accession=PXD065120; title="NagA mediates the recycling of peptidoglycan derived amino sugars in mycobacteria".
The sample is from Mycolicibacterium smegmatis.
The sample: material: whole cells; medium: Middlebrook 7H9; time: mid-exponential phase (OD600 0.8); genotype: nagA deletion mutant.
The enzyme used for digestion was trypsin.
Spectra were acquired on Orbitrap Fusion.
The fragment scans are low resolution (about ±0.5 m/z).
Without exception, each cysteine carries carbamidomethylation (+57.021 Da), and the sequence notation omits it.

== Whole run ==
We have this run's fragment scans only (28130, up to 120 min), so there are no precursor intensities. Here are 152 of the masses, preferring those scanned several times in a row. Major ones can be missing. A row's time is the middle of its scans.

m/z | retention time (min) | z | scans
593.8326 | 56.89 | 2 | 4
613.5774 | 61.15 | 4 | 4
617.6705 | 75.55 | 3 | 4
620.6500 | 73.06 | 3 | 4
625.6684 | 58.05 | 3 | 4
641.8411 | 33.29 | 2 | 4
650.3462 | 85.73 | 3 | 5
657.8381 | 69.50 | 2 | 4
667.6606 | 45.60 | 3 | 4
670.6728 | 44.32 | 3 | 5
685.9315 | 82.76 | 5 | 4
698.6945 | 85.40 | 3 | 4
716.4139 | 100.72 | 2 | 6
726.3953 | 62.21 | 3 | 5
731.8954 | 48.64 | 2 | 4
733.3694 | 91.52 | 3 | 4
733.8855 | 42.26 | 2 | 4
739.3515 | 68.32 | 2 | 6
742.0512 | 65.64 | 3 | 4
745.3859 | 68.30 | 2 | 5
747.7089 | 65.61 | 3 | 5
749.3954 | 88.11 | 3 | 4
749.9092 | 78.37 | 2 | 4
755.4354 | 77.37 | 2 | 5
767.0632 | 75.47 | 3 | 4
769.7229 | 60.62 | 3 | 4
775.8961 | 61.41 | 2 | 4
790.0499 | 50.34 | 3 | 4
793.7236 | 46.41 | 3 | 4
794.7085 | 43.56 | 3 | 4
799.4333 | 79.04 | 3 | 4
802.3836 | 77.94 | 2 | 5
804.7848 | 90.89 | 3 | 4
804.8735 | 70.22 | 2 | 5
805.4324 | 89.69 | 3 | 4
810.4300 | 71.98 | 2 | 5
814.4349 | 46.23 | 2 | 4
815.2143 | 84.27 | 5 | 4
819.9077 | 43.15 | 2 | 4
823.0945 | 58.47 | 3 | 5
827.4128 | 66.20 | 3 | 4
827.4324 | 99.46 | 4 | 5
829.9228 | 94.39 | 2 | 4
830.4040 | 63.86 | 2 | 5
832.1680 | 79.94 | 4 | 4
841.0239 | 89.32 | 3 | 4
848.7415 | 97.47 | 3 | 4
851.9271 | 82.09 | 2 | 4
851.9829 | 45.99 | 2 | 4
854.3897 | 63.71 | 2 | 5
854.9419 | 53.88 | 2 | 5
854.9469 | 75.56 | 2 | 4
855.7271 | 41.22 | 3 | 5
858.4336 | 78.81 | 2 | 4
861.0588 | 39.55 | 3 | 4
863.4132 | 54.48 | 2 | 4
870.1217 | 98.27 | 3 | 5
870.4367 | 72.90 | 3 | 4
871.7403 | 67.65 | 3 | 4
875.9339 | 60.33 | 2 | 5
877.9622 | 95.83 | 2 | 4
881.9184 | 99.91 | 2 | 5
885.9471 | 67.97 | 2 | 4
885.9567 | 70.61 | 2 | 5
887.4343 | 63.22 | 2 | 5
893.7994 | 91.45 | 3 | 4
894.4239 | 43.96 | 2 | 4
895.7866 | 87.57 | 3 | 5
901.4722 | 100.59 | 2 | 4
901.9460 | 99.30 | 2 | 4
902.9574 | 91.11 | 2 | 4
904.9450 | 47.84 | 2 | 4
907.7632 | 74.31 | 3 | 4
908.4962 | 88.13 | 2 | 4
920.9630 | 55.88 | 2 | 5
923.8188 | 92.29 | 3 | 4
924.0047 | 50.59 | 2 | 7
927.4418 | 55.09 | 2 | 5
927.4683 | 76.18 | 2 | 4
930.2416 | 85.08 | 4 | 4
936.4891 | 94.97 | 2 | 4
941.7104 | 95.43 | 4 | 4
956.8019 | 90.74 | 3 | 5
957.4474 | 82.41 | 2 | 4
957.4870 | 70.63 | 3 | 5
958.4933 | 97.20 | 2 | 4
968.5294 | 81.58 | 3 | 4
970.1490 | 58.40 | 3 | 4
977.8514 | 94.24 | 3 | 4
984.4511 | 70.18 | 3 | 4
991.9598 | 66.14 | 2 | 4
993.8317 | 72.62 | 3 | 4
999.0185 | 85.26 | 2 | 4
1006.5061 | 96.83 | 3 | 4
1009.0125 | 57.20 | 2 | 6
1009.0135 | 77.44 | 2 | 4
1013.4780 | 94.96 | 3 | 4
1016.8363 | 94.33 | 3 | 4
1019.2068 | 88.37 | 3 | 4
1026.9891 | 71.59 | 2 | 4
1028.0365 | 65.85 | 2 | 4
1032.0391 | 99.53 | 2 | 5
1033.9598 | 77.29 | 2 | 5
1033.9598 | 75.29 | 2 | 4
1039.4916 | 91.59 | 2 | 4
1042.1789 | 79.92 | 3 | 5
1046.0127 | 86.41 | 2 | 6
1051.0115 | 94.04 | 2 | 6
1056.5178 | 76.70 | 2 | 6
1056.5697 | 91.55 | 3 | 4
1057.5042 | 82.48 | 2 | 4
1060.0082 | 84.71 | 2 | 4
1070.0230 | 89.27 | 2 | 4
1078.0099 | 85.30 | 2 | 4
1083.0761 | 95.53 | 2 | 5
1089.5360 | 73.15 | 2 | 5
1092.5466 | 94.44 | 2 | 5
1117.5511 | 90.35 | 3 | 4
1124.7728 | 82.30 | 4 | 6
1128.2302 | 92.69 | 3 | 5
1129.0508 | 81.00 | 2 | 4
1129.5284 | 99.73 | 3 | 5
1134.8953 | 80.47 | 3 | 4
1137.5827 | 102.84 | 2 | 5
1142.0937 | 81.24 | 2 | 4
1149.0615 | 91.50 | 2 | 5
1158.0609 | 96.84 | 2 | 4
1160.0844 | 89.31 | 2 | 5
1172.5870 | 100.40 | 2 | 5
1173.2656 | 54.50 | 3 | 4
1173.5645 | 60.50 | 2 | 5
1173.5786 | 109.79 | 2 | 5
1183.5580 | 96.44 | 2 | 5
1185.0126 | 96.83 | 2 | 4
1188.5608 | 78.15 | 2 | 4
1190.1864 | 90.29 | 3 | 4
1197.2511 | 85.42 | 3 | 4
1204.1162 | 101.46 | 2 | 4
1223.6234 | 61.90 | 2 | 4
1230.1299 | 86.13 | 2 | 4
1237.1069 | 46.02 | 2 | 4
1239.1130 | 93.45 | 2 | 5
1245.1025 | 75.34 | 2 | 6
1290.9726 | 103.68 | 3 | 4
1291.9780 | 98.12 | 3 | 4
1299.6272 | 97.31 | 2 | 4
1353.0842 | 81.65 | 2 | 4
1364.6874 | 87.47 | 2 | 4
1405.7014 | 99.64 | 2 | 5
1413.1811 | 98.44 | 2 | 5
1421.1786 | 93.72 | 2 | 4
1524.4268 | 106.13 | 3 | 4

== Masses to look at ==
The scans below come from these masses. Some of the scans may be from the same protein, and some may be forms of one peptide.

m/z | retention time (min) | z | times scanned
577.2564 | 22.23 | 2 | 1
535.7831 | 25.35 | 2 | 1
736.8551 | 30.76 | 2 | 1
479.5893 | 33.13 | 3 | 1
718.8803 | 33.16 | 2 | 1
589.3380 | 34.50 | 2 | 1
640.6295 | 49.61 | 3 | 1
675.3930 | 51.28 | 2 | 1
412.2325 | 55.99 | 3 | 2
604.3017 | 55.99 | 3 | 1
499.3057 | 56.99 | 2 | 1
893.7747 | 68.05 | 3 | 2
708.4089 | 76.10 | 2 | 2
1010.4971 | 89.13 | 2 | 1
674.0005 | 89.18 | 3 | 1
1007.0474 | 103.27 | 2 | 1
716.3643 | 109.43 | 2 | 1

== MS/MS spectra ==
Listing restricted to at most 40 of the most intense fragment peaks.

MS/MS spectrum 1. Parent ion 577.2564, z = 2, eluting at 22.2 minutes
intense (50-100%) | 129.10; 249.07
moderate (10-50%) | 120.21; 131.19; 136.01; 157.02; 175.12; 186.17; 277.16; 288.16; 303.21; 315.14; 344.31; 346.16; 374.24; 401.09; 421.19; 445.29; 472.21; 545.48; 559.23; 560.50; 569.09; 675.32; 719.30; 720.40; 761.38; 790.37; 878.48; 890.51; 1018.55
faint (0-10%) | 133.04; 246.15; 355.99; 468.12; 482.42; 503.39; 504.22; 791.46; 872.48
First choice: FESACNAAGAR (99%)
From: PapA3 (papA3, Q2M5K5)
Peak identities: y1 at 175.12; y2 at 246.15; y3 at 303.21; y4 at 374.24; y5 at 445.29; y6 at 559.23; y7 at 719.30; y8 at 790.37; b2 at 277.16; y1-H2O at 157.02; b3-H2O at 346.16; a2 at 249.07; y7 13C at 720.40; y8 13C at 791.46

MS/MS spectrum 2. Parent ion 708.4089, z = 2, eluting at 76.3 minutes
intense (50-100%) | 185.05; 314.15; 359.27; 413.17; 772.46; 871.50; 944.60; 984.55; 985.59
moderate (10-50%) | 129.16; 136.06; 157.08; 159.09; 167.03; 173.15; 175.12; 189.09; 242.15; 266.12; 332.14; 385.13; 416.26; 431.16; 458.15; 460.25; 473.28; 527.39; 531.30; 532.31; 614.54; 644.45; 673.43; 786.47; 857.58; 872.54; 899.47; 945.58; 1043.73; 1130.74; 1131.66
First choice: STPSVSALSIGGLVK (99%)
From: DinB superfamily protein (MSMEI_1318, I7G3P2)
Peak identities: y3 at 359.27; y4 at 416.26; y5 at 473.28; y7 at 673.43; y8 at 786.47; y9 at 857.58; y10 at 944.60; y11 at 1043.73; y12 at 1130.74; y13 2+ at 614.54; b2 at 189.09; y1-H2O at 129.16; a6 at 531.30; y10 13C at 945.58; y12 13C at 1131.66

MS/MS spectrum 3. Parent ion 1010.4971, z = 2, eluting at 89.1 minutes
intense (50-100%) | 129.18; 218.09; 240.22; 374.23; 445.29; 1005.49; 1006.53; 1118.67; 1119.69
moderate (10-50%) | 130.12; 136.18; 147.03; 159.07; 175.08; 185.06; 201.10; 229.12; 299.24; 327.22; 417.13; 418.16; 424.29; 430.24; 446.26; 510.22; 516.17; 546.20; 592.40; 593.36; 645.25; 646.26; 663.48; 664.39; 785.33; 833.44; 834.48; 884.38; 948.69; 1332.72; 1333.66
First choice: GTVEGDEDVIGDGIAFAGVAK (99%)
From: SUF system FeS assembly protein (MSMEI_3047, I7G8I2)
Peak identities: y1 at 147.03; y2 at 218.09; y4 at 374.23; y5 at 445.29; y6 at 592.40; y7 at 663.48; y9 at 833.44; y10 at 948.69; y11 at 1005.49; y12 at 1118.67; y14 at 1332.72; b2 at 159.07; y1-H2O at 129.18; y2-NH3 at 201.10; y3-H2O at 299.24; b3-H2O at 240.22; b8-H2O at 785.33; b9-H2O at 884.38

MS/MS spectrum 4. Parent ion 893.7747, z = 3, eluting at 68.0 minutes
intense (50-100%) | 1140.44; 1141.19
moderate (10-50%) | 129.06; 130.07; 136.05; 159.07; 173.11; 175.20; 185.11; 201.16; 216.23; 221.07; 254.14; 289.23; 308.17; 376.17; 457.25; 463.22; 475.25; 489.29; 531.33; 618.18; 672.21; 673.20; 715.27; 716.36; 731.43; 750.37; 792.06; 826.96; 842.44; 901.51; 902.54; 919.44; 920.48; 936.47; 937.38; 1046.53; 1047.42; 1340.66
First choice: ASLEPLHRPDSGPVTWWSTQQMR (60%)
From: SIMPL domain-containing protein (MSMEG_6215, A0R5J6), if the peptide is right
Peak identities: y1 at 175.20; y6 at 750.37; y7 at 936.47; y19 2+ at 1140.44; b4 2+ at 201.16; y2-NH3 at 289.23; y7-NH3 at 919.44; b3-H2O at 254.14; y7-NH3 13C at 920.48; y7 13C at 937.38

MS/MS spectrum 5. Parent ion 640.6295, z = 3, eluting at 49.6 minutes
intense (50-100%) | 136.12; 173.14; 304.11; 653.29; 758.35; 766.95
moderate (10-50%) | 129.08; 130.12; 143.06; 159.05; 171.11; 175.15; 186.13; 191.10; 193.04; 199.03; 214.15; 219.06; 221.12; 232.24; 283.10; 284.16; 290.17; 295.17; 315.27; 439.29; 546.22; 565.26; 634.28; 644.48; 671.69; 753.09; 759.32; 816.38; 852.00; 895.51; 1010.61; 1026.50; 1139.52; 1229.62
First choice: YGEGTAMAIMHPDNSVAR (99%)
From: PapA3 (papA3, Q2M5K5)
Peak identities: y1 at 175.15; y3 2+ at 173.14; y5 at 546.22; y7 at 758.35; y8 at 895.51; y9 at 1026.50; y10 at 1139.52; y12 2+ at 671.69; b2 at 221.12; b6 2+ at 290.17; a2 at 193.04; imm. Y at 136.12; y7 13C at 759.32

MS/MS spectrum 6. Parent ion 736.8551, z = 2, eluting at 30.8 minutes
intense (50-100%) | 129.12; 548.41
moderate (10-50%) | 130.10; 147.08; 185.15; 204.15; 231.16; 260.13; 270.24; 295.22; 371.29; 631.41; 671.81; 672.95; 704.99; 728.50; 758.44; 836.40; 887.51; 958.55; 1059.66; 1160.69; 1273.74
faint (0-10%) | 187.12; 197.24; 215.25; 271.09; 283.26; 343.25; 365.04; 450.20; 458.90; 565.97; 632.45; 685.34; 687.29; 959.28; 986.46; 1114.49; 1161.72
First choice: TWANRPWNNEGK (90%)
From: SIMPL domain-containing protein (MSMEG_6215, A0R5J6)
Peak identities: y1 at 147.08; y2 at 204.15; y9 at 1114.49; y1-H2O at 129.12; y2-NH3 at 187.12; y6-H2O 2+ at 365.04; b2-H2O at 270.24; a2 at 260.13

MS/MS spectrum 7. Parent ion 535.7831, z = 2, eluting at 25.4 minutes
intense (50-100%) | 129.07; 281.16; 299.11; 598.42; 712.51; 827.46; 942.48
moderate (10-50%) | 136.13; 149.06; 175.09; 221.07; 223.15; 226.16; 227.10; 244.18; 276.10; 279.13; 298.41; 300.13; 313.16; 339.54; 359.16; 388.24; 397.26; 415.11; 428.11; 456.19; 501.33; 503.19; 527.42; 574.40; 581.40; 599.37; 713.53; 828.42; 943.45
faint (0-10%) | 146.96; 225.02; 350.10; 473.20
First choice: KDDNPLNVR (99%)
From: assimilatory sulfite reductase (ferredoxin) (MSMEI_4414, I7FQ98)
Peak identities: y1 at 175.09; y3 at 388.24; y4 at 501.33; y5 at 598.42; y6 at 712.51; y7 at 827.46; y8 at 942.48; b2 at 244.18; b3 at 359.16; b4 at 473.20; y5-NH3 at 581.40; b2-H2O at 226.16; b4-NH3 at 456.19; y5 13C at 599.37; y6 13C at 713.53; y7 13C at 828.42; y8 13C at 943.45

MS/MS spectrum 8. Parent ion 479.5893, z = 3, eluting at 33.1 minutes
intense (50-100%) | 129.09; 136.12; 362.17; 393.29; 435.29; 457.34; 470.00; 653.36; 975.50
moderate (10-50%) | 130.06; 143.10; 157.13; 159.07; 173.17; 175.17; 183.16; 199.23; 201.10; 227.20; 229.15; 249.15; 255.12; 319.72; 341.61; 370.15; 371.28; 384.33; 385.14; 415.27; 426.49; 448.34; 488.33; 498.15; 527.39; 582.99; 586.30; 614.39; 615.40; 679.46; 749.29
First choice: YIGKPEYSNLPR (99%)
From: assimilatory sulfite reductase (ferredoxin) (MSMEI_4414, I7FQ98)
Peak identities: y1 at 175.17; y5 at 586.30; y6 at 749.29; y8 at 975.50; y8 2+ at 488.33; b7 2+ at 426.49; b8 2+ at 470.00; y1-H2O at 157.13; y2-NH3 at 255.12; a2 at 249.15; imm. Y at 136.12

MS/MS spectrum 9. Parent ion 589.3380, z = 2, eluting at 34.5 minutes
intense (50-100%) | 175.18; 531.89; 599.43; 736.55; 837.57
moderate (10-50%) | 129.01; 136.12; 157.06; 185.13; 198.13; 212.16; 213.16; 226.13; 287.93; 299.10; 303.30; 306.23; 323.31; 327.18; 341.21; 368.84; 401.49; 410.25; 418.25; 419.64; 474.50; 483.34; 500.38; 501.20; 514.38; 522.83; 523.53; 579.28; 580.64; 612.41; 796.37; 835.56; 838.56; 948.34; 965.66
First choice: DPQTHVVILR (99%)
From: Enoyl-CoA hydratase/isomerase (echA20, I7FTS8)
Peak identities: y1 at 175.18; y4 at 500.38; y5 at 599.43; y6 at 736.55; y6 2+ at 368.84; y7 at 837.57; y8 at 965.66; y9 2+ at 531.89; b2 at 213.16; b3 at 341.21; b5 at 579.28; y1-H2O at 157.06; y8-H2O 2+ at 474.50; b3-H2O at 323.31; a2 at 185.13; y4-NH3 or y8 2+ at 483.34; prec-H2O 2+ at 580.64; y4 13C at 501.20; y7 13C at 838.56

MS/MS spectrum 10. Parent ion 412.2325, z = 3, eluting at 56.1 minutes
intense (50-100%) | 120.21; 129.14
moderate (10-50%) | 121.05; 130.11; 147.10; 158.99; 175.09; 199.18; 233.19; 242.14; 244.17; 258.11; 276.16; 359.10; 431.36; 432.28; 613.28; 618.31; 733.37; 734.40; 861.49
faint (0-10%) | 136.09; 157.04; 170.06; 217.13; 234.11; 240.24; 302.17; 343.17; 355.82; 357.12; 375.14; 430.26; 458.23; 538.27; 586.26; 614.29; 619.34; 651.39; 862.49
First choice: FLIKDWGVEK (99%)
From: assimilatory sulfite reductase (ferredoxin) (MSMEI_4414, I7FQ98)
Peak identities: y1 at 147.10; y2 at 276.16; y3 at 375.14; y4 at 432.28; y5 at 618.31; y6 at 733.37; y7 at 861.49; y7 2+ at 431.36; y1-H2O at 129.14; y2-H2O at 258.11; a2 at 233.19; imm. F at 120.21; imm. W at 158.99; y5 13C at 619.34; y6 13C at 734.40; y7 13C at 862.49

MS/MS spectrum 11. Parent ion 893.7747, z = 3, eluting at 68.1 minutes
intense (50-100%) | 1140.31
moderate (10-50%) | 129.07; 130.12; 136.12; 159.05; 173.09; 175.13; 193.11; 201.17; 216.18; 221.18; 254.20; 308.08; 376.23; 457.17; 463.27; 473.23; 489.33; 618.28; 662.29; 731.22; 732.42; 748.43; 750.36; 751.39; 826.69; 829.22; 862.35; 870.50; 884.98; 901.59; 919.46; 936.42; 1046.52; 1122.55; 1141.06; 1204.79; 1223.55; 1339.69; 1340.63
First choice: ASLEPLHRPDSGPVTWWSTQQMR (90%)
From: SIMPL domain-containing protein (MSMEG_6215, A0R5J6)
Peak identities: y1 at 175.13; y6 at 750.36; y7 at 936.42; y8 at 1122.55; y9 at 1223.55; y19 2+ at 1140.31; y20 2+ at 1204.79; b4 2+ at 201.17; b7 at 748.43; y7-NH3 at 919.46; b3-H2O at 254.20; b13-H2O at 1339.69; y6 13C at 751.39; b13-H2O 13C at 1340.63

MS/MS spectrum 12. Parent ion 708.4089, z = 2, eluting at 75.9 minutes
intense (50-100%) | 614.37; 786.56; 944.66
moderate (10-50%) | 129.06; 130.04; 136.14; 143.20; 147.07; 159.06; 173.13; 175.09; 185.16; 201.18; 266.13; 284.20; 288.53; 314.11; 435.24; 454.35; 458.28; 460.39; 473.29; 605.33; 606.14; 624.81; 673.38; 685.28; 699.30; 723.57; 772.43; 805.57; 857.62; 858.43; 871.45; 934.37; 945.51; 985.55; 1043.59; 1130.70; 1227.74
Same precursor as scan 2 and at about the same time. Recurring here: scan 2's y5, y7, y8, y9, y10, y11, y12 and y13 2+.
First choice: STPSVSALSIGGLVK (99%)
From: DinB superfamily protein (MSMEI_1318, I7G3P2)
Peak identities: y1 at 147.07; y5 at 473.29; y7 at 673.38; y8 at 786.56; y9 at 857.62; y10 at 944.66; y11 at 1043.59; y12 at 1130.70; y13 at 1227.74; y13 2+ at 614.37; y1-H2O at 129.06; y1-NH3 at 130.04; b5-H2O at 454.35; prec-H2O 2+ at 699.30; y10 13C at 945.51

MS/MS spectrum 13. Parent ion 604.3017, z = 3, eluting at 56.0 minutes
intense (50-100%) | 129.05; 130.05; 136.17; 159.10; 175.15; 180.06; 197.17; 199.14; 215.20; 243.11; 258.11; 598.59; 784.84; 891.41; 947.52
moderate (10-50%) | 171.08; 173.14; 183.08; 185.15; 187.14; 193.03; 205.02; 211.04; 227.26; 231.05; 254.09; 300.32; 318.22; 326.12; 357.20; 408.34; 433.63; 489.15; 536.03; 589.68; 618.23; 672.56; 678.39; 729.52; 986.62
First choice: IIEQMPLDASHSWQR (99%)
From: GTP 3',8-cyclase (moaA, A0R443)
Peak identities: y1 at 175.15; y3 at 489.15; y8 at 986.62; b2 at 227.26; b11 2+ at 618.23; a2 at 199.14; imm. W at 159.10

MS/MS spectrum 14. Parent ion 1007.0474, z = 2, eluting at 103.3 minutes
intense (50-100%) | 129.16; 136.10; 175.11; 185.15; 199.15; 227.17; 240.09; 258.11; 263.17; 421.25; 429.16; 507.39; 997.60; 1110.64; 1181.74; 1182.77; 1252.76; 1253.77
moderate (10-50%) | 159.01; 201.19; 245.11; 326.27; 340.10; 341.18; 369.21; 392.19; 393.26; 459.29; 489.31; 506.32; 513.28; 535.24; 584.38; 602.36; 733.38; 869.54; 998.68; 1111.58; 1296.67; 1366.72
First choice: GTVYIVQAALQALTASGHGR (99%)
From: 3-oxoacyl-[acyl-carrier-protein] reductase (MSMEG_0269, A0QP46)
Peak identities: y1 at 175.11; y3 at 369.21; y5 at 513.28; y6 at 584.38; y9 at 869.54; y10 at 997.60; y11 at 1110.64; y12 at 1181.74; y13 at 1252.76; b2 at 159.01; b3 at 258.11; b4 at 421.25; b3-H2O at 240.09; a5 at 506.32; imm. Y at 136.10; y10 13C at 998.68; y11 13C at 1111.58

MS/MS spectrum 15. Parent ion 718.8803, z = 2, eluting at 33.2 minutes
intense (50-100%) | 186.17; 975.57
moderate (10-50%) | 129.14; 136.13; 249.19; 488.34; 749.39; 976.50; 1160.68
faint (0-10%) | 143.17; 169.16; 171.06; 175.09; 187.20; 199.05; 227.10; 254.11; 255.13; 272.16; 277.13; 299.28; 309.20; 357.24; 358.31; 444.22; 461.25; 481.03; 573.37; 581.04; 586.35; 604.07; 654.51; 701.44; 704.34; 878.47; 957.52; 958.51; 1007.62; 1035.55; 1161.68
The same neutral mass as scan 8, in a different charge state and at about the same time. Shared peaks include that scan's y1, y5, y6, y8 and y8 2+.
First choice: YIGKPEYSNLPR (99%)
From: assimilatory sulfite reductase (ferredoxin) (MSMEI_4414, I7FQ98)
Peak identities: y1 at 175.09; y2 at 272.16; y5 at 586.35; y6 at 749.39; y7 at 878.47; y8 at 975.57; y8 2+ at 488.34; y10 at 1160.68; y10 2+ at 581.04; b2 at 277.13; y2-H2O at 254.11; y2-NH3 at 255.13; y8-H2O at 957.52; b4-H2O at 444.22; b9-NH3 at 1035.55; a2 at 249.19; y8 13C at 976.50; y10 13C at 1161.68

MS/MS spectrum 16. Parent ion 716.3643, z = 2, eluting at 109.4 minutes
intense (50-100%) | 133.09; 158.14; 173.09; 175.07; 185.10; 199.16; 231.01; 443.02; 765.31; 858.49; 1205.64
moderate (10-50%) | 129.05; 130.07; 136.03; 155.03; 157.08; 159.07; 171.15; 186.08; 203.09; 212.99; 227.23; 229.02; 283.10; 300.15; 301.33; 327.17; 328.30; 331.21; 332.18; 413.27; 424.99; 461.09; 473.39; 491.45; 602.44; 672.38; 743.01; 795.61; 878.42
First choice: DDETIADLLDALK (90%)
From: DinB superfamily protein (MSMEI_1318, I7G3P2)
Peak identities: y3 at 331.21; y6 at 672.38; y8 at 858.49; b2 at 231.01; b4 at 461.09; y1-H2O at 129.05; b2-H2O at 212.99; b4-H2O at 443.02; a2 at 203.09

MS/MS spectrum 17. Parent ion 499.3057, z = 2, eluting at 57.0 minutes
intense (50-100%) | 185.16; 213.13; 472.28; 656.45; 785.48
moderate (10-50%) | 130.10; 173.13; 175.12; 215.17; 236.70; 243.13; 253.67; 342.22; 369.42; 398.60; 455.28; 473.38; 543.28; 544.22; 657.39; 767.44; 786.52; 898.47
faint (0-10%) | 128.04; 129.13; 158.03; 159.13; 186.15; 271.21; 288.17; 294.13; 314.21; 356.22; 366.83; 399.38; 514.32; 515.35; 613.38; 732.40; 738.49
First choice: VLELAPSLR (99%)
From: PapA3 (papA3, Q2M5K5)
Peak identities: y1 at 175.12; y2 at 288.17; y4 at 472.28; y4 2+ at 236.70; y5 at 543.28; y6 at 656.45; y7 at 785.48; y8 at 898.47; b2 at 213.13; b3 at 342.22; b4 at 455.28; y1-NH3 at 158.03; y2-NH3 at 271.21; y7-H2O at 767.44; a2 at 185.16; a3 at 314.21; y4 13C at 473.38; y5 13C at 544.22; y6 13C at 657.39; y7 13C at 786.52

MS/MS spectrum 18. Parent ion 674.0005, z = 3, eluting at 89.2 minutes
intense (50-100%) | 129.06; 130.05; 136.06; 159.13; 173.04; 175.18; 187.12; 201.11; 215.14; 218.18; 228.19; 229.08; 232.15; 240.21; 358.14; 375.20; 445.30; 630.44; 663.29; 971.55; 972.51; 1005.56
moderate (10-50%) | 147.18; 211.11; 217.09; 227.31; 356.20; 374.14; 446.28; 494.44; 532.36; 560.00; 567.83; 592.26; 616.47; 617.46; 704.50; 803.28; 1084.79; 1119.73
The same neutral mass as scan 3, at another charge and at about the same time. Shared peaks include scan 3's b2, y1, y2, y4, y5, y6, y7 and y11.
First choice: GTVEGDEDVIGDGIAFAGVAK (99%)
From: SUF system FeS assembly protein (MSMEI_3047, I7G8I2)
Peak identities: y1 at 147.18; y2 at 218.18; y4 at 374.14; y5 at 445.30; y6 at 592.26; y7 at 663.29; y11 at 1005.56; y12 2+ at 560.00; b2 at 159.13; b8 at 803.28; b3-H2O at 240.21

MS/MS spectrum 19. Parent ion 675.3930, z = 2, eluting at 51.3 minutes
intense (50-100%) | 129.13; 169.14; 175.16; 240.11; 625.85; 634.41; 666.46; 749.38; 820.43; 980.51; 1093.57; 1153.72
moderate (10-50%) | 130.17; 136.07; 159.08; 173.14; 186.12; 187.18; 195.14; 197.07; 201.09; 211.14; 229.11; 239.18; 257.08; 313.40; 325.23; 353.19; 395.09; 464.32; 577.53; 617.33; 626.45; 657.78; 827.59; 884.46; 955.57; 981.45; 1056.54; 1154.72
First choice: VPPTAGPTEIIVR (99%)
From: SIMPL domain-containing protein (MSMEG_6215, A0R5J6)
Peak identities: y1 at 175.16; y7 at 827.59; y8 at 884.46; y9 at 955.57; y10 at 1056.54; y11 at 1153.72; y11 2+ at 577.53; y12 2+ at 625.85; b2 at 197.07; b4 at 395.09; y2-NH3 at 257.08; a2 at 169.14; prec-H2O 2+ at 666.46; y11 13C at 1154.72

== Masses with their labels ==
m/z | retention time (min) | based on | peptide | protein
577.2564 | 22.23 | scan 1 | FESACNAAGAR | papA3
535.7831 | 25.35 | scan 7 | KDDNPLNVR | assimilatory sulfite reductase (ferredoxin) (I7FQ98)
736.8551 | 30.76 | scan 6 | TWANRPWNNEGK | SIMPL domain-containing protein (A0R5J6)
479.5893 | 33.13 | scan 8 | YIGKPEYSNLPR | assimilatory sulfite reductase (ferredoxin) (I7FQ98)
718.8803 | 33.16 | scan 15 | YIGKPEYSNLPR | assimilatory sulfite reductase (ferredoxin) (I7FQ98)
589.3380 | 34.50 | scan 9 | DPQTHVVILR | echA20
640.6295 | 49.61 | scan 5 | YGEGTAMAIMHPDNSVAR | papA3
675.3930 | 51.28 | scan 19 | VPPTAGPTEIIVR | SIMPL domain-containing protein (A0R5J6)
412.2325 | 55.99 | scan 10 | FLIKDWGVEK | assimilatory sulfite reductase (ferredoxin) (I7FQ98)
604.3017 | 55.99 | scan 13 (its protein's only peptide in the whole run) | IIEQMPLDASHSWQR | moaA (rests on one peptide)
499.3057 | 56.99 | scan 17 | VLELAPSLR | papA3
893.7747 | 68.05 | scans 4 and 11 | ASLEPLHRPDSGPVTWWSTQQMR | SIMPL domain-containing protein (A0R5J6)
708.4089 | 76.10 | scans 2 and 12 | STPSVSALSIGGLVK | DinB superfamily protein (I7G3P2)
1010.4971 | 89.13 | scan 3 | GTVEGDEDVIGDGIAFAGVAK | SUF system FeS assembly protein (I7G8I2)
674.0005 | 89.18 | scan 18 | GTVEGDEDVIGDGIAFAGVAK | SUF system FeS assembly protein (I7G8I2)
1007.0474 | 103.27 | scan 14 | GTVYIVQAALQALTASGHGR | 3-oxoacyl-[acyl-carrier-protein] reductase (A0QP46)
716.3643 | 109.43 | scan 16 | DDETIADLLDALK | DinB superfamily protein (I7G3P2)

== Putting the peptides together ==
- Scans 1, 5 and 17: 3 peptides of PapA3 (papA3, Q2M5K5). These scans cover residues 339-349, 432-440 and 493-510 of its 537 residues.
- Scans 2, 12 and 16: 2 peptides of DinB superfamily protein (MSMEI_1318, I7G3P2). These scans cover residues 56-70 and 112-124 of its 219 residues.
- Scans 6, 11 and 19: 3 peptides of SIMPL domain-containing protein (MSMEG_6215, A0R5J6). These scans cover residues 14-26 and 67-101 of its 241 residues. Scan 4 may belong here too.
- Scans 7, 8, 10 and 15: 3 peptides of assimilatory sulfite reductase (ferredoxin) (MSMEI_4414, I7FQ98). These scans cover residues 46-54, 210-221 and 308-317 of its 569 residues.